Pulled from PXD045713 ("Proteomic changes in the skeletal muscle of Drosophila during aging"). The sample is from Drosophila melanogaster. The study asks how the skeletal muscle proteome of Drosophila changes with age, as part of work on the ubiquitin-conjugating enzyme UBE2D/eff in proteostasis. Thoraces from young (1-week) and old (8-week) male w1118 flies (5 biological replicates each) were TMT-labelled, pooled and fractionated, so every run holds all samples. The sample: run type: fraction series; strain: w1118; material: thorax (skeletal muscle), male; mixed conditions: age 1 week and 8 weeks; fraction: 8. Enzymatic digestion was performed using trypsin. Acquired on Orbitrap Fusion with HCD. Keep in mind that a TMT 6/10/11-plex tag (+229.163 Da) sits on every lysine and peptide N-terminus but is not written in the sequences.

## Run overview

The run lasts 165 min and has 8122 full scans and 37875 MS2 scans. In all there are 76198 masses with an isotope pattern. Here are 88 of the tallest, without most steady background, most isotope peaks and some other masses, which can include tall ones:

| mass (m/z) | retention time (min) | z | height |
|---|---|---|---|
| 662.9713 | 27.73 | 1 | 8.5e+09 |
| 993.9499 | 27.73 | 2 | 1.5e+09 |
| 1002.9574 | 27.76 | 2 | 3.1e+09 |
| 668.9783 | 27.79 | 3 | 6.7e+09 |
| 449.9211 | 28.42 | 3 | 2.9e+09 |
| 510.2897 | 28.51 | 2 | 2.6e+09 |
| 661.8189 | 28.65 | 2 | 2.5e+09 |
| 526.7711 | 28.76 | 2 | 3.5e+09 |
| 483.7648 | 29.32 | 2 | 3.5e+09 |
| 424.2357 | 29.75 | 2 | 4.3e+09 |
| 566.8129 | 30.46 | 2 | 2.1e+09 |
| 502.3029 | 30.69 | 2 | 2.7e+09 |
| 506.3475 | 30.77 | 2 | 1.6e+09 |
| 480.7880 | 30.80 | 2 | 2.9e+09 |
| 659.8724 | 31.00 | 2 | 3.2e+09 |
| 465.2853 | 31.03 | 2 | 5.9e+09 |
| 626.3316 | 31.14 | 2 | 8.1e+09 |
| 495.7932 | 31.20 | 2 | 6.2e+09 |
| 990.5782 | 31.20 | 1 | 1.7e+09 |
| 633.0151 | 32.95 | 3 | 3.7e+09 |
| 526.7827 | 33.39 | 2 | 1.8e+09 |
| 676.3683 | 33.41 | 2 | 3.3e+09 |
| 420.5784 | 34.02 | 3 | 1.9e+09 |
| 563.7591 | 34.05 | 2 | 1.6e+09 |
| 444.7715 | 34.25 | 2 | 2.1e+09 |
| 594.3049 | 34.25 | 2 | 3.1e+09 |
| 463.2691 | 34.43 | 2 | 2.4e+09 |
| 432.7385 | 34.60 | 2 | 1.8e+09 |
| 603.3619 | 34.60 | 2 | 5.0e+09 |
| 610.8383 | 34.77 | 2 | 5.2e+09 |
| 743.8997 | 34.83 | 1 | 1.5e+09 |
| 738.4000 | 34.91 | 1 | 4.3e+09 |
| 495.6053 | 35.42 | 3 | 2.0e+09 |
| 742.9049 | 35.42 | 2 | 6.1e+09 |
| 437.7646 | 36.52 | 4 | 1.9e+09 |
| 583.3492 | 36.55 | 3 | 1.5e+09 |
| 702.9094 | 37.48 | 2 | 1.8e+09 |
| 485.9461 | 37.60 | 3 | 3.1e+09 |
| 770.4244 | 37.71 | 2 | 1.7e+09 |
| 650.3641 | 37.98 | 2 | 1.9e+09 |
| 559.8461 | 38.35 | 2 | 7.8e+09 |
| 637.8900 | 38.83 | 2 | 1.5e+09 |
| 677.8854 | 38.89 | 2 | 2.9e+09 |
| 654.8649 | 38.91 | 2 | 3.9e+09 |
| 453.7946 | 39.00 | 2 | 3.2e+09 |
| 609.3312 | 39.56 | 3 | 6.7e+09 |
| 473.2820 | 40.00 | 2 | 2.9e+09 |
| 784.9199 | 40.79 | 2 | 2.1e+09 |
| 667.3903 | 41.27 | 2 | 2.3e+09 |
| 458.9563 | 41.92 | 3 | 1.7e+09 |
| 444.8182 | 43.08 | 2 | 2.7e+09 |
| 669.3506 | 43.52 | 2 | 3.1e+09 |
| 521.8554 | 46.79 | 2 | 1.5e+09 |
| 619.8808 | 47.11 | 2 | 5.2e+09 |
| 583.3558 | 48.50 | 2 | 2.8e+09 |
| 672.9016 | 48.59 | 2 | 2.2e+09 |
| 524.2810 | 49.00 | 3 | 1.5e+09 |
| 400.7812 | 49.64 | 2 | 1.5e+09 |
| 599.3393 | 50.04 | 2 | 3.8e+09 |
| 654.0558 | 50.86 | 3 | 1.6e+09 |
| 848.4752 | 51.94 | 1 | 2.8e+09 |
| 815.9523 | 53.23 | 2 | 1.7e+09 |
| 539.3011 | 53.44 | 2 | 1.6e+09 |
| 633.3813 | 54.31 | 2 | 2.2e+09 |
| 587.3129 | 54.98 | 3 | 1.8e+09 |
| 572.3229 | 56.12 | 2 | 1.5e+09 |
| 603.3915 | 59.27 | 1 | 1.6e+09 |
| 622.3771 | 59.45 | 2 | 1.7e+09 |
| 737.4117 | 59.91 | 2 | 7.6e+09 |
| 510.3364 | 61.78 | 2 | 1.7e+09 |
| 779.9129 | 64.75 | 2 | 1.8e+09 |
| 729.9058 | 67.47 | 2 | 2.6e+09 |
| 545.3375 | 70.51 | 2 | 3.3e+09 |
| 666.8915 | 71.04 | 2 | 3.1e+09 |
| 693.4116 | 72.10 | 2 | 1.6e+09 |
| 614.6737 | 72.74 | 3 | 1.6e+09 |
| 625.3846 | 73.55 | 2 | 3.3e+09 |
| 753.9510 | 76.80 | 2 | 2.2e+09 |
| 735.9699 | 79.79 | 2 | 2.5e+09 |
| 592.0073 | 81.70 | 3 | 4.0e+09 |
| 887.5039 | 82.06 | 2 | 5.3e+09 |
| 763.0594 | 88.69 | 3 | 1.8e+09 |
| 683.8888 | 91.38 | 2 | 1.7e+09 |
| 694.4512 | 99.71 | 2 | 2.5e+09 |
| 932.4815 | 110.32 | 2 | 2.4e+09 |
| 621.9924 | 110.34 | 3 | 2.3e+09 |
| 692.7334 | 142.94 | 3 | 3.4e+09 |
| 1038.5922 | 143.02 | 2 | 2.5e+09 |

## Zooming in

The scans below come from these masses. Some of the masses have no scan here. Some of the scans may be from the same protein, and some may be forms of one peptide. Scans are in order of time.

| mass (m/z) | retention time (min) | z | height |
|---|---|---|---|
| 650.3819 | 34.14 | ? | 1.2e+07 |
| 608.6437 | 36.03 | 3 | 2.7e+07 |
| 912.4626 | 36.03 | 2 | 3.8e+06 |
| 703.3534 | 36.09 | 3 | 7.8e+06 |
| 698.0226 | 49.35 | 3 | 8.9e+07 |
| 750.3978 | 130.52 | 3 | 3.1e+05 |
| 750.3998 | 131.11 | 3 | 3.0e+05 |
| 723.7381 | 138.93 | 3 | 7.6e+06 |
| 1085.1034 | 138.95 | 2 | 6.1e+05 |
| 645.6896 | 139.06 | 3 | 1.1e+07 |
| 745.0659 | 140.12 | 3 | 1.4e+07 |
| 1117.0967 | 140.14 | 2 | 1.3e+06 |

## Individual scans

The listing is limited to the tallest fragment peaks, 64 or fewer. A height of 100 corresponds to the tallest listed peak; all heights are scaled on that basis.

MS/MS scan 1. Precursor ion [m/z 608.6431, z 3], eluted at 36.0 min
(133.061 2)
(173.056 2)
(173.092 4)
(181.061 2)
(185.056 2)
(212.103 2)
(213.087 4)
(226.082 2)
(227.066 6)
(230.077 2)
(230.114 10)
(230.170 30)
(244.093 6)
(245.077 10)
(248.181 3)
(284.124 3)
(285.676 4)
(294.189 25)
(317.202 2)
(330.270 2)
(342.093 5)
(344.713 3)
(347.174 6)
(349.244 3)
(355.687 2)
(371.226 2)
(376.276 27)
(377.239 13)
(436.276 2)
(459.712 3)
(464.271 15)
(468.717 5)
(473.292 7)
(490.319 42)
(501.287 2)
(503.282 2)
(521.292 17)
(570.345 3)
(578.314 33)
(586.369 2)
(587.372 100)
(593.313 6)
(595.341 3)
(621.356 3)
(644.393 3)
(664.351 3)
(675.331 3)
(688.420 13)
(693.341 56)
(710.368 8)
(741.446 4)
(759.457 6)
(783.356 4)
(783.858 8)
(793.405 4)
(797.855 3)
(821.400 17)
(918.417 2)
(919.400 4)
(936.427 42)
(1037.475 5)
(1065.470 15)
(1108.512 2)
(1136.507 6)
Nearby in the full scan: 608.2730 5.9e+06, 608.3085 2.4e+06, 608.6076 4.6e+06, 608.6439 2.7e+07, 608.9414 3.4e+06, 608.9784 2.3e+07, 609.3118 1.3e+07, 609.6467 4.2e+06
Candidate peptides:
1. FSGGDQDEATPNK	0.99
Peaks accounted for:
173.056 → int(GD)
173.092 → int(AT)
212.103 → int(PN)
227.066 → int(DE-H2O)
230.077 → int(GGD)
230.170 → cleaved tag
244.093 → int(DQ)
245.077 → int(DE)
285.676 → y3-NH3++
294.189 → y3++
344.713 → y4++
349.244 → a1+
371.226 → y5-H2O++
376.276 → y1+
377.239 → b1+
436.276 → a2+
464.271 → b2+
473.292 → y2-NH3+
490.319 → y2+
503.282 → b3-H2O+
521.292 → b3+
570.345 → y3-NH3+
578.314 → b4+
587.372 → y3+
675.331 → b5-H2O+
688.420 → y4+
693.341 → b5+
741.446 → y5-H2O+
759.457 → y5+
793.405 → a6+
821.400 → b6+
918.417 → b7-H2O+
919.400 → b7-NH3+
936.427 → b7+
1037.475 → a8+
1065.470 → b8+
1108.512 → a9+
1136.507 → b9+

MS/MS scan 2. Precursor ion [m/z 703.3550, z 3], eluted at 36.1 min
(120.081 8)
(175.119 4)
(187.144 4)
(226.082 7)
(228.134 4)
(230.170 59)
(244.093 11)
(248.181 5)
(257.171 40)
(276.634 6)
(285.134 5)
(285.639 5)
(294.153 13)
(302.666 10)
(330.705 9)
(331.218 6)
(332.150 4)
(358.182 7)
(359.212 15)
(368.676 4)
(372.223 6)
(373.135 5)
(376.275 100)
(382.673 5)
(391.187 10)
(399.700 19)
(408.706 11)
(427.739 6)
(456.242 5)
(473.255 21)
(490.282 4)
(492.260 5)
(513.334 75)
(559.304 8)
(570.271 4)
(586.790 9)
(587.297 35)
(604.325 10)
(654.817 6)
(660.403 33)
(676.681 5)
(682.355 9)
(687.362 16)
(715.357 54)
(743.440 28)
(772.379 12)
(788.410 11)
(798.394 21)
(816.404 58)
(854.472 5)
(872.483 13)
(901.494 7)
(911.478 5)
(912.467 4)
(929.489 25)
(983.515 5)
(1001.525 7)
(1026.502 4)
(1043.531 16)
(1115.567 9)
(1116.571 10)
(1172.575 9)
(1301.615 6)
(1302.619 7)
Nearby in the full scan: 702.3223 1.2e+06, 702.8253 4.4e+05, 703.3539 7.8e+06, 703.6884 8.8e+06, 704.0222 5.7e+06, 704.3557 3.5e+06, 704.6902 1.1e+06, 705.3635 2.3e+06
Candidate peptides:
1. ENNQTLNEEM(ox)FHK	0.99
Peaks accounted for:
120.081 → F immonium
226.082 → int(NE-H2O)
228.134 → int(LN)
230.170 → cleaved tag
244.093 → int(NE)
257.171 → y2++
285.134 → int(FH)
330.705 → y3++
331.218 → a1+
359.212 → b1+
373.135 → int(NEE)
376.275 → y1+
473.255 → b2+
513.334 → y2+
559.304 → a3+
570.271 → b3-NH3+
587.297 → b3+
660.403 → y3+
687.362 → a4+
715.357 → b4+
743.440 → y4-CH4SO+
788.410 → a5+
798.394 → b5-H2O+
816.404 → b5+
872.483 → y5-CH4SO+
901.494 → a6+
911.478 → b6-H2O+
912.467 → b6-NH3+
929.489 → b6+
1001.525 → y6-CH4SO+
1026.502 → b7-NH3+
1043.531 → b7+
1115.567 → y7-CH4SO+
1116.571 → y7-CH4SO+ isotope
1172.575 → b8+
1301.615 → b9+
1302.619 → b9+ isotope

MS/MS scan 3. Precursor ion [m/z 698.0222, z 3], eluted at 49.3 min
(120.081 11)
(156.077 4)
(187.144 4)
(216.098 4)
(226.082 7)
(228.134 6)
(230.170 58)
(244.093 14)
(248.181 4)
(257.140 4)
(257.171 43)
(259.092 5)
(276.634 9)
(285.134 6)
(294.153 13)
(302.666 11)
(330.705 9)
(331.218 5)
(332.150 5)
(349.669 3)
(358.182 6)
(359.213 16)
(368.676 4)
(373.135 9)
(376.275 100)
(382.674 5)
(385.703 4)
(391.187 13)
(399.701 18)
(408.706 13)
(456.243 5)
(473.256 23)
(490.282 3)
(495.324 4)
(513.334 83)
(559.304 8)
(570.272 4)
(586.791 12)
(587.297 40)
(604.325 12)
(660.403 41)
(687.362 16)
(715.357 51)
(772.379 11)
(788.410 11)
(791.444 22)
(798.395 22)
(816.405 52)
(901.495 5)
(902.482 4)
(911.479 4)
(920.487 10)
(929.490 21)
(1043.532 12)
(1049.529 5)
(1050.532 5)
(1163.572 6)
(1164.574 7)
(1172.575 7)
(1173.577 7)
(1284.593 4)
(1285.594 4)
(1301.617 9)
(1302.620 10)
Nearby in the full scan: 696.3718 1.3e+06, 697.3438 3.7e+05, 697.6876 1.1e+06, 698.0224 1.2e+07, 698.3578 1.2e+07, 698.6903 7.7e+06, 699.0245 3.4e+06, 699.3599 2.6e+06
Against scan 2, the neutral mass is about 16.00 Da lighter. Shared peaks include scan 2's b7+, b8+, b9+, y1+, y2+, y2++, y3+ and y3++.
Candidate peptides:
1. ENNQTLNEEMFHK	0.99
Peaks accounted for:
120.081 → F immonium
216.098 → int(NE-CO)
226.082 → int(NE-H2O)
228.134 → int(LN)
230.170 → cleaved tag
244.093 → int(NE)
257.140 → int(FH-CO)
257.171 → y2++
259.092 → int(EE)
285.134 → int(FH)
330.705 → y3++
331.218 → a1+
359.213 → b1+
373.135 → int(NEE)
376.275 → y1+
473.256 → b2+
495.324 → y2-H2O+
513.334 → y2+
559.304 → a3+
570.272 → b3-NH3+
587.297 → b3+
660.403 → y3+
687.362 → a4+
715.357 → b4+
788.410 → a5+
791.444 → y4+
798.395 → b5-H2O+
816.405 → b5+
901.495 → a6+
902.482 → y5-H2O+
911.479 → b6-H2O+
920.487 → y5+
929.490 → b6+
1043.532 → b7+
1049.529 → y6+
1050.532 → y6+ isotope
1163.572 → y7+
1164.574 → y7+ isotope
1172.575 → b8+
1173.577 → b8+ isotope
1284.593 → b9-NH3+
1285.594 → b9-NH3+ isotope
1301.617 → b9+
1302.620 → b9+ isotope

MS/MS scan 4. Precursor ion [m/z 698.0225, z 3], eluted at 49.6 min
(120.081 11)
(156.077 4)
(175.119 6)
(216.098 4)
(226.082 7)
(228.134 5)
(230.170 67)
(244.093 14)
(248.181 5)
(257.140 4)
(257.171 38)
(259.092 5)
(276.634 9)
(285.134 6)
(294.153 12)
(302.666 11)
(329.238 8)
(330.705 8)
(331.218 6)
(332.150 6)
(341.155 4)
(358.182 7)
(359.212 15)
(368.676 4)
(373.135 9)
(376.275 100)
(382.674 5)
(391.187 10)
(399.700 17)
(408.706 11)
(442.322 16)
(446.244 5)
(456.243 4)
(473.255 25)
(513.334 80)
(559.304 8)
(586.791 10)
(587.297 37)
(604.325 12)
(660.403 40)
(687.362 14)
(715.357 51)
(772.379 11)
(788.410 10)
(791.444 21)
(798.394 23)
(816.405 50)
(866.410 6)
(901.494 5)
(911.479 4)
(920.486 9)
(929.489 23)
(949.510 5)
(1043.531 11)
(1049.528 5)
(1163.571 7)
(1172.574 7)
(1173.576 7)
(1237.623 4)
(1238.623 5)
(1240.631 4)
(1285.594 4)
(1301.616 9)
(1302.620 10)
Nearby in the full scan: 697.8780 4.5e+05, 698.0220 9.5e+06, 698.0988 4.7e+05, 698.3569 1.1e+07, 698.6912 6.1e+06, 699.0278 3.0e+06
The same precursor as scan 3 and at about the same time. Shared peaks include scan 3's y2+, y2++, y3+, y3++, y4+, y5+, y6+ and y7+.
Candidate peptides:
1. ENNQTLNEEMFHK	0.99
Peaks accounted for:
120.081 → F immonium
216.098 → int(NE-CO)
226.082 → int(NE-H2O)
228.134 → int(LN)
230.170 → cleaved tag
244.093 → int(NE)
257.140 → int(FH-CO)
257.171 → y2++
259.092 → int(EE)
285.134 → int(FH)
330.705 → y3++
331.218 → a1+
359.212 → b1+
373.135 → int(NEE)
376.275 → y1+
473.255 → b2+
513.334 → y2+
559.304 → a3+
587.297 → b3+
660.403 → y3+
687.362 → a4+
715.357 → b4+
788.410 → a5+
791.444 → y4+
798.394 → b5-H2O+
816.405 → b5+
901.494 → a6+
911.479 → b6-H2O+
920.486 → y5+
929.489 → b6+
1043.531 → b7+
1049.528 → y6+
1163.571 → y7+
1172.574 → b8+
1173.576 → b8+ isotope
1301.616 → b9+
1302.620 → b9+ isotope

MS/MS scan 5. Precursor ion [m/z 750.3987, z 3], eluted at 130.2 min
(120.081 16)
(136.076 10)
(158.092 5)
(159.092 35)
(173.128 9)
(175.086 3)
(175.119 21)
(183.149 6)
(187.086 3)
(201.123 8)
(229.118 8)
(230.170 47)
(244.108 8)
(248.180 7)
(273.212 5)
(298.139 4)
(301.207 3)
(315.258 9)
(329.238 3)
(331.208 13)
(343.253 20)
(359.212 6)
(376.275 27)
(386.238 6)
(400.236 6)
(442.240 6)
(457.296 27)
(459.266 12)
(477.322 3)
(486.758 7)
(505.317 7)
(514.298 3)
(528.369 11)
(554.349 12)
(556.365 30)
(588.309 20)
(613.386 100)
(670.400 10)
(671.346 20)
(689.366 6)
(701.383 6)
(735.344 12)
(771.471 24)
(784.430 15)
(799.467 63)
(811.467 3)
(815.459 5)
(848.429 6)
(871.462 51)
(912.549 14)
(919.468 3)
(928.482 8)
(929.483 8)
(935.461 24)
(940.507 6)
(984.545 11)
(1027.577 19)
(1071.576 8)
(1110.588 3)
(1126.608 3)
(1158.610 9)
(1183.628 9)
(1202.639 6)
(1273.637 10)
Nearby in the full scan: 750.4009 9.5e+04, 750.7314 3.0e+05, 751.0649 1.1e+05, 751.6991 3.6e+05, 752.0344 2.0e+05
Candidate peptides:
1. LNVGWLDSSLSIM(ox)EQGVR	0.99
Peaks accounted for:
158.092 → y1-NH3+
159.092 → W immonium
173.128 → int(SL-CO)
175.119 → y1+
201.123 → int(SL)
229.118 → int(LD)
230.170 → cleaved tag
244.108 → int(GW)
315.258 → a1+
331.208 → y3+
343.253 → b1+
442.240 → y4-NH3+
457.296 → b2+
459.266 → y4+
528.369 → a3+
556.365 → b3+
588.309 → y5+
613.386 → b4+
671.346 → y6-CH4SO+
735.344 → y6+
771.471 → a5+
784.430 → y7-CH4SO+
799.467 → b5+
848.429 → y7+
871.462 → y8-CH4SO+
912.549 → b6+
935.461 → y8+
984.545 → y9-CH4SO+
1027.577 → b7+
1071.576 → y10-CH4SO+
1158.610 → y11-CH4SO+
1183.628 → b9-H2O+
1273.637 → y12-CH4SO+

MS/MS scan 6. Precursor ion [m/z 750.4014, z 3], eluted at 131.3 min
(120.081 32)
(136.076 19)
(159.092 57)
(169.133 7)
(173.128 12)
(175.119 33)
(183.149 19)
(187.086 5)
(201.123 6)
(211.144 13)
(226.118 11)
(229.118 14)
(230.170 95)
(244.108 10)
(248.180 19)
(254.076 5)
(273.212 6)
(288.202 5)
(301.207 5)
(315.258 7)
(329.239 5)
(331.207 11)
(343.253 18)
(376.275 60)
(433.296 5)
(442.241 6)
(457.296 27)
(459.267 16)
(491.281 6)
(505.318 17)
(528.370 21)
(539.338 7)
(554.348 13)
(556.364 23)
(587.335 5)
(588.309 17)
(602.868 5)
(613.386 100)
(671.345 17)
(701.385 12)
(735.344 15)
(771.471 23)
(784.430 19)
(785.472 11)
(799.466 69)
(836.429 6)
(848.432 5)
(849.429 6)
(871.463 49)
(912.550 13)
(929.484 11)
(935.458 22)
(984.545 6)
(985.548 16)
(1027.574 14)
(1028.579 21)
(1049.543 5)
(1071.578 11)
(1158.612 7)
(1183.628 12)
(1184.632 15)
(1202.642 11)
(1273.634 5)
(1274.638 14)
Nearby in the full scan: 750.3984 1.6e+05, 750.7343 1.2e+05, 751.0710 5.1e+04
The same precursor as scan 5. The peaks in common include that scan's b7+, y1+, y3+, y4+, y5+, y6+, y7+ and y8+.
Candidate peptides:
1. LNVGWLDSSLSIM(ox)EQGVR	0.99
Peaks accounted for:
159.092 → W immonium
173.128 → int(SL-CO)
175.119 → y1+
201.123 → int(SL)
229.118 → int(LD)
230.170 → cleaved tag
244.108 → int(GW)
315.258 → a1+
331.207 → y3+
343.253 → b1+
442.241 → y4-NH3+
457.296 → b2+
459.267 → y4+
528.370 → a3+
539.338 → b3-NH3+
556.364 → b3+
588.309 → y5+
613.386 → b4+
671.345 → y6-CH4SO+
735.344 → y6+
771.471 → a5+
784.430 → y7-CH4SO+
799.466 → b5+
848.432 → y7+
871.463 → y8-CH4SO+
912.550 → b6+
935.458 → y8+
984.545 → y9-CH4SO+
1027.574 → b7+
1071.578 → y10-CH4SO+
1158.612 → y11-CH4SO+
1183.628 → b9-H2O+
1184.632 → b9-H2O+ isotope
1273.634 → y12-CH4SO+

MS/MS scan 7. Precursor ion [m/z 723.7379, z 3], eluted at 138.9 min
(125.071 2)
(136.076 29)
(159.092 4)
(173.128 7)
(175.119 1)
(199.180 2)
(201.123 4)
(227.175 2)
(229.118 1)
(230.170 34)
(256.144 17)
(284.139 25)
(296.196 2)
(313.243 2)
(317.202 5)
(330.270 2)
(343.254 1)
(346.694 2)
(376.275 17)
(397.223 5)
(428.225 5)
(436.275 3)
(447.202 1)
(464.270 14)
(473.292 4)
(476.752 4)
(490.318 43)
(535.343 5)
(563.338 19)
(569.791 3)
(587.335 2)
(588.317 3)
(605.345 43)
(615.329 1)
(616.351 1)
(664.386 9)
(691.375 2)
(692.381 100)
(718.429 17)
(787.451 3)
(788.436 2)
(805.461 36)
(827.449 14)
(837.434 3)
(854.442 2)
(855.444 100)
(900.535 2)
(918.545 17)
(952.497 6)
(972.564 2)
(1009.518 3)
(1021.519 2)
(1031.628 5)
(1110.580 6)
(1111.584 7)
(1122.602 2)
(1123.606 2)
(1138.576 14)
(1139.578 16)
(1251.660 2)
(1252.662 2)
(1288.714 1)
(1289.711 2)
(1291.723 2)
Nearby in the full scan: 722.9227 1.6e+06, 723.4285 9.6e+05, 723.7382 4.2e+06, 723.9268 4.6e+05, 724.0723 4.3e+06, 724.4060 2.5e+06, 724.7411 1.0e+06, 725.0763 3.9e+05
Candidate peptides:
1. SFVEYPWLLSLDNK	0.99
Peaks accounted for:
136.076 → Y immonium
159.092 → W immonium
173.128 → int(LS-CO)
199.180 → int(LL-CO)
201.123 → int(LS)
227.175 → int(LL)
229.118 → int(VE)
230.170 → cleaved tag
256.144 → int(PW-CO)
284.139 → int(PW)
317.202 → b1+
376.275 → y1+
397.223 → int(PWL)
436.275 → a2+
447.202 → int(YPW)
464.270 → b2+
473.292 → y2-NH3+
490.318 → y2+
535.343 → a3+
563.338 → b3+
587.335 → y3-H2O+
588.317 → y3-NH3+
605.345 → y3+
664.386 → a4+
692.381 → b4+
718.429 → y4+
787.451 → y5-H2O+
788.436 → y5-NH3+
805.461 → y5+
827.449 → a5+
837.434 → b5-H2O+
855.444 → b5+
900.535 → y6-H2O+
918.545 → y6+
952.497 → b6+
1031.628 → y7+
1110.580 → a7+
1111.584 → a7+ isotope
1138.576 → b7+
1139.578 → b7+ isotope
1251.660 → b8+
1252.662 → b8+ isotope

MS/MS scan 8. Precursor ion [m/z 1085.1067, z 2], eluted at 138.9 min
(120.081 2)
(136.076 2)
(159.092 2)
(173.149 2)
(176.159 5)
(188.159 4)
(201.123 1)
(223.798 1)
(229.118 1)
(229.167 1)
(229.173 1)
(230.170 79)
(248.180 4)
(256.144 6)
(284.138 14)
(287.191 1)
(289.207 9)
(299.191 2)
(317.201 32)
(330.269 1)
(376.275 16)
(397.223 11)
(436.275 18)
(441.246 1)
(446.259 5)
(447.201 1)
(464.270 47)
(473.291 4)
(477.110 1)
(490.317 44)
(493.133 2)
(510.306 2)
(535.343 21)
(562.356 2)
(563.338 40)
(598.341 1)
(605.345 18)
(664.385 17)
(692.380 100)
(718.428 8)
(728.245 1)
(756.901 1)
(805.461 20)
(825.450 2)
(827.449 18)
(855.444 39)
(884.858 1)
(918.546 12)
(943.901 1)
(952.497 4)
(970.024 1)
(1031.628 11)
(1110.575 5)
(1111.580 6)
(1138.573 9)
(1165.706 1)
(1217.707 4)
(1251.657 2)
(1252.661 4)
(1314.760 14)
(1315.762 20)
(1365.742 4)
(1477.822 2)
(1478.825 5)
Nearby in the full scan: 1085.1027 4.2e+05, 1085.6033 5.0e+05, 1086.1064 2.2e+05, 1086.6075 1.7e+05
The same neutral mass as scan 7, at another charge and at about the same time. The peaks in common include that scan's b8+, y1+, y2+, y3+, y4+, y5+, y6+ and y7+.
Candidate peptides:
1. SFVEYPWLLSLDNK	0.99
Peaks accounted for:
120.081 → F immonium
136.076 → Y immonium
159.092 → W immonium
201.123 → int(LS)
229.118 → int(VE)
230.170 → cleaved tag
256.144 → int(PW-CO)
284.138 → int(PW)
289.207 → a1+
317.201 → b1+
376.275 → y1+
397.223 → int(PWL)
436.275 → a2+
446.259 → b2-H2O+
447.201 → int(YPW)
464.270 → b2+
473.291 → y2-NH3+
490.317 → y2+
510.306 → int(PWLL)
535.343 → a3+
563.338 → b3+
605.345 → y3+
664.385 → a4+
692.380 → b4+
718.428 → y4+
805.461 → y5+
827.449 → a5+
855.444 → b5+
918.546 → y6+
952.497 → b6+
1031.628 → y7+
1110.575 → a7+
1111.580 → a7+ isotope
1138.573 → b7+
1217.707 → y8+
1251.657 → b8+
1314.760 → y9+
1315.762 → y9+ isotope
1477.822 → y10+

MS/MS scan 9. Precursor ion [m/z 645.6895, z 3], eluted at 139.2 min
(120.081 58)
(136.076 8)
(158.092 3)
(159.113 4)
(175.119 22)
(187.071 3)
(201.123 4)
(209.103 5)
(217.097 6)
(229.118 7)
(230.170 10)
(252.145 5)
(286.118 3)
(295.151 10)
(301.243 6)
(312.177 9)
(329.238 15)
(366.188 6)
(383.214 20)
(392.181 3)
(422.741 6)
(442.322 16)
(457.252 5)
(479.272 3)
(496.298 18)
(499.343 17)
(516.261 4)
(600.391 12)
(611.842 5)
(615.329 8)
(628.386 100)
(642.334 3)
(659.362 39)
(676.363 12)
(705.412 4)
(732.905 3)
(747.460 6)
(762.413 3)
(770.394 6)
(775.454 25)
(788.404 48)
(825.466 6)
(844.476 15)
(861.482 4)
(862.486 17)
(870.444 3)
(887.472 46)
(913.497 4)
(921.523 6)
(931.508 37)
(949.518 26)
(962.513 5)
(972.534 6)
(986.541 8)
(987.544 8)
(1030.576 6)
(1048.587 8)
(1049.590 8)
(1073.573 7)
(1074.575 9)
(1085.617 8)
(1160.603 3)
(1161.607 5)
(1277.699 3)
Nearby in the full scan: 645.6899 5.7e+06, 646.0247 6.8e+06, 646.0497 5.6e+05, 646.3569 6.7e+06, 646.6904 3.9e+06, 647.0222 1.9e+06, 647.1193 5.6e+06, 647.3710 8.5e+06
Candidate peptides:
1. VLGEFSSVVEYLAHR	0.99
Peaks accounted for:
120.081 → F immonium
136.076 → Y immonium
158.092 → y1-NH3+
175.119 → y1+
187.071 → int(GE)
201.123 → int(VE-CO)
209.103 → int(AH)
229.118 → int(VE)
230.170 → cleaved tag
295.151 → y2-NH3+
301.243 → a1+
312.177 → y2+
329.238 → b1+
366.188 → y3-NH3+
383.214 → y3+
392.181 → int(VEY)
442.322 → b2+
479.272 → y4-NH3+
496.298 → y4+
499.343 → b3+
600.391 → a4+
628.386 → b4+
642.334 → y5-NH3+
659.362 → y5+
747.460 → a5+
770.394 → y6-H2O+
775.454 → b5+
788.404 → y6+
844.476 → b6-H2O+
862.486 → b6+
870.444 → y7-NH3+
887.472 → y7+
921.523 → a7+
931.508 → b7-H2O+
949.518 → b7+
986.541 → y8+
987.544 → y8+ isotope
1030.576 → b8-H2O+
1048.587 → b8+
1049.590 → b8+ isotope
1073.573 → y9+
1160.603 → y10+
1161.607 → y10+ isotope

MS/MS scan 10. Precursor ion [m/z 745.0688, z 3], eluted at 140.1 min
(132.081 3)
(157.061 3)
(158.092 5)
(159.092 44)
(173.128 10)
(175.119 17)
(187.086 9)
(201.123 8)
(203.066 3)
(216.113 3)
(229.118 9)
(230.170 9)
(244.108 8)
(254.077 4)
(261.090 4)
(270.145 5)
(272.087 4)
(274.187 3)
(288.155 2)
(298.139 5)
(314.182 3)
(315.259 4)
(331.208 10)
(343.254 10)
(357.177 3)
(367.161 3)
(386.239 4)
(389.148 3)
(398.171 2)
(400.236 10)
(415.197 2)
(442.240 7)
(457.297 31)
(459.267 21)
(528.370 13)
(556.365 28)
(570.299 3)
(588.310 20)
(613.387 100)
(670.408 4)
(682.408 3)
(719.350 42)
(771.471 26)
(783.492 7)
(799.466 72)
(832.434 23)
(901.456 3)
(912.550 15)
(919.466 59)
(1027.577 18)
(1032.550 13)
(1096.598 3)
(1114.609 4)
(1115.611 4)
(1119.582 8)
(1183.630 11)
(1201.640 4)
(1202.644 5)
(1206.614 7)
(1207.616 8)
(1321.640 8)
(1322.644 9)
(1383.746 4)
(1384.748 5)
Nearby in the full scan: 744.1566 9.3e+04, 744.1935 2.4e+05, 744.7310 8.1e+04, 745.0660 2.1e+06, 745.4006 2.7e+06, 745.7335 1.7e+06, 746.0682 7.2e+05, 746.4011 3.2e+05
Against scan 5, this peptide measures about 15.99 Da lighter. Recurring here: that scan's b4+, b5+, b6+, b7+, y1+, y3+, y4+ and y5+. Moved by the same mass: scan 5's y6+ to 719.350, y7+ to 832.434, y8+ to 919.466.
Candidate peptides:
1. LNVGWLDSSLSIMEQGVR	0.99
Peaks accounted for:
158.092 → y1-NH3+
159.092 → W immonium
173.128 → int(SL-CO)
175.119 → y1+
201.123 → int(SL)
203.066 → int(DS)
216.113 → int(GW-CO)
229.118 → int(LD)
230.170 → cleaved tag
244.108 → int(GW)
261.090 → int(ME)
270.145 → int(SSL-H2O)
274.187 → y2+
288.155 → int(SSL)
314.182 → y3-NH3+
315.259 → a1+
331.208 → y3+
343.254 → b1+
389.148 → int(MEQ)
415.197 → int(WLD)
442.240 → y4-NH3+
457.297 → b2+
459.267 → y4+
528.370 → a3+
556.365 → b3+
570.299 → y5-H2O+
588.310 → y5+
613.387 → b4+
719.350 → y6+
771.471 → a5+
799.466 → b5+
832.434 → y7+
901.456 → y8-H2O+
912.550 → b6+
919.466 → y8+
1027.577 → b7+
1032.550 → y9+
1096.598 → b8-H2O+
1114.609 → b8+
1115.611 → b8+ isotope
1119.582 → y10+
1183.630 → b9-H2O+
1201.640 → b9+
1202.644 → b9+ isotope
1206.614 → y11+
1207.616 → y11+ isotope
1321.640 → y12+
1322.644 → y12+ isotope
1383.746 → b11-H2O+
1384.748 → b11-H2O+ isotope

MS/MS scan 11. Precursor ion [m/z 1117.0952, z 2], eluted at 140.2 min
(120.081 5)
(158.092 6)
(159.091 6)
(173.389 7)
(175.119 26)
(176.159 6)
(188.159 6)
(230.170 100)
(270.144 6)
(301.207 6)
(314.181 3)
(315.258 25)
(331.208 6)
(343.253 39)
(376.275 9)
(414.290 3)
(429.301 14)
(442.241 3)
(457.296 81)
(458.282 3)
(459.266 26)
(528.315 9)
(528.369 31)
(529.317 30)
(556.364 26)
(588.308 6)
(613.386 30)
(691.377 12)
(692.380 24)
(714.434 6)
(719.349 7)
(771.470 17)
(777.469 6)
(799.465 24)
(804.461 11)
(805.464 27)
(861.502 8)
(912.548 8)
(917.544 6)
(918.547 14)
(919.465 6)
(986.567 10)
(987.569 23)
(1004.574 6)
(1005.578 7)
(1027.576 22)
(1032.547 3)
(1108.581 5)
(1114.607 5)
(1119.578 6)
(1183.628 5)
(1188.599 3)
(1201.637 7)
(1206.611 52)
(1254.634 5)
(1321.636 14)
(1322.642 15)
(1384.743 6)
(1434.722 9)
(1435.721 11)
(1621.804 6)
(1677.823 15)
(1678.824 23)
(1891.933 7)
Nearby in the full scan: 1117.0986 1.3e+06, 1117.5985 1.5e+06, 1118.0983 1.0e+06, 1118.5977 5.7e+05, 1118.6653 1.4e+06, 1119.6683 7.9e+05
Same neutral mass as scan 10, in a different charge state and at about the same time. Recurring here: scan 10's y4+, y5+, y6+, y8+, y9+, y10+, y11+ and y12+.
Candidate peptides:
1. LNVGWLDSSLSIMEQGVR	0.99
Peaks accounted for:
158.092 → y1-NH3+
159.091 → W immonium
175.119 → y1+
230.170 → cleaved tag
314.181 → y3-NH3+
315.258 → a1+
331.208 → y3+
343.253 → b1+
429.301 → a2+
442.241 → y4-NH3+
457.296 → b2+
459.266 → y4+
528.369 → a3+
556.364 → b3+
588.308 → y5+
613.386 → b4+
719.349 → y6+
771.470 → a5+
799.465 → b5+
912.548 → b6+
919.465 → y8+
1027.576 → b7+
1032.547 → y9+
1108.581 → p-NH3++
1114.607 → b8+
1119.578 → y10+
1183.628 → b9-H2O+
1188.599 → y11-H2O+
1201.637 → b9+
1206.611 → y11+
1321.636 → y12+
1322.642 → y12+ isotope
1434.722 → y13+
1435.721 → y13+ isotope
1677.823 → y15+
1678.824 → y15+ isotope

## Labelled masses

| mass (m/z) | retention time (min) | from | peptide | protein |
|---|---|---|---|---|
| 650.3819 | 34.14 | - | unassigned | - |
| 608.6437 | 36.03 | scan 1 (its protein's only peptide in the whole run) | FSGGDQDEATPNK | Nopp140 (rests on one peptide) |
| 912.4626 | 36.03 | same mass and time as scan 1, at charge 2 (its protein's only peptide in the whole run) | FSGGDQDEATPNK | Nopp140 (rests on one peptide) |
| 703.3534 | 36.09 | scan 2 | ENNQTLNEEM(ox)FHK | Fit1 |
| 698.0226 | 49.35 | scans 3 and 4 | ENNQTLNEEMFHK | Fit1 |
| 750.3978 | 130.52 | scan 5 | LNVGWLDSSLSIM(ox)EQGVR | Fit1 |
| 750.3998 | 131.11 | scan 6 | LNVGWLDSSLSIM(ox)EQGVR | Fit1 |
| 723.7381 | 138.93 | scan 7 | SFVEYPWLLSLDNK | mTTF |
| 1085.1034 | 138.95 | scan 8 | SFVEYPWLLSLDNK | mTTF |
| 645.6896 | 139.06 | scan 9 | VLGEFSSVVEYLAHR | mTTF |
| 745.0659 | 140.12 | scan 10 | LNVGWLDSSLSIMEQGVR | Fit1 |
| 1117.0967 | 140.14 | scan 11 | LNVGWLDSSLSIMEQGVR | Fit1 |

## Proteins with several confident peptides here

- Scans 2, 3, 4, 5, 6, 10 and 11: 2 peptides of Unc-112-related protein (Fit1, Q9VZI3). These scans cover residues 270-287 and 690-702 of its 708 residues.
- Scans 7, 8 and 9: 2 peptides of Transcription termination factor, mitochondrial (mTTF, Q9V3F3). These scans cover residues 124-137 and 291-305 of its 410 residues.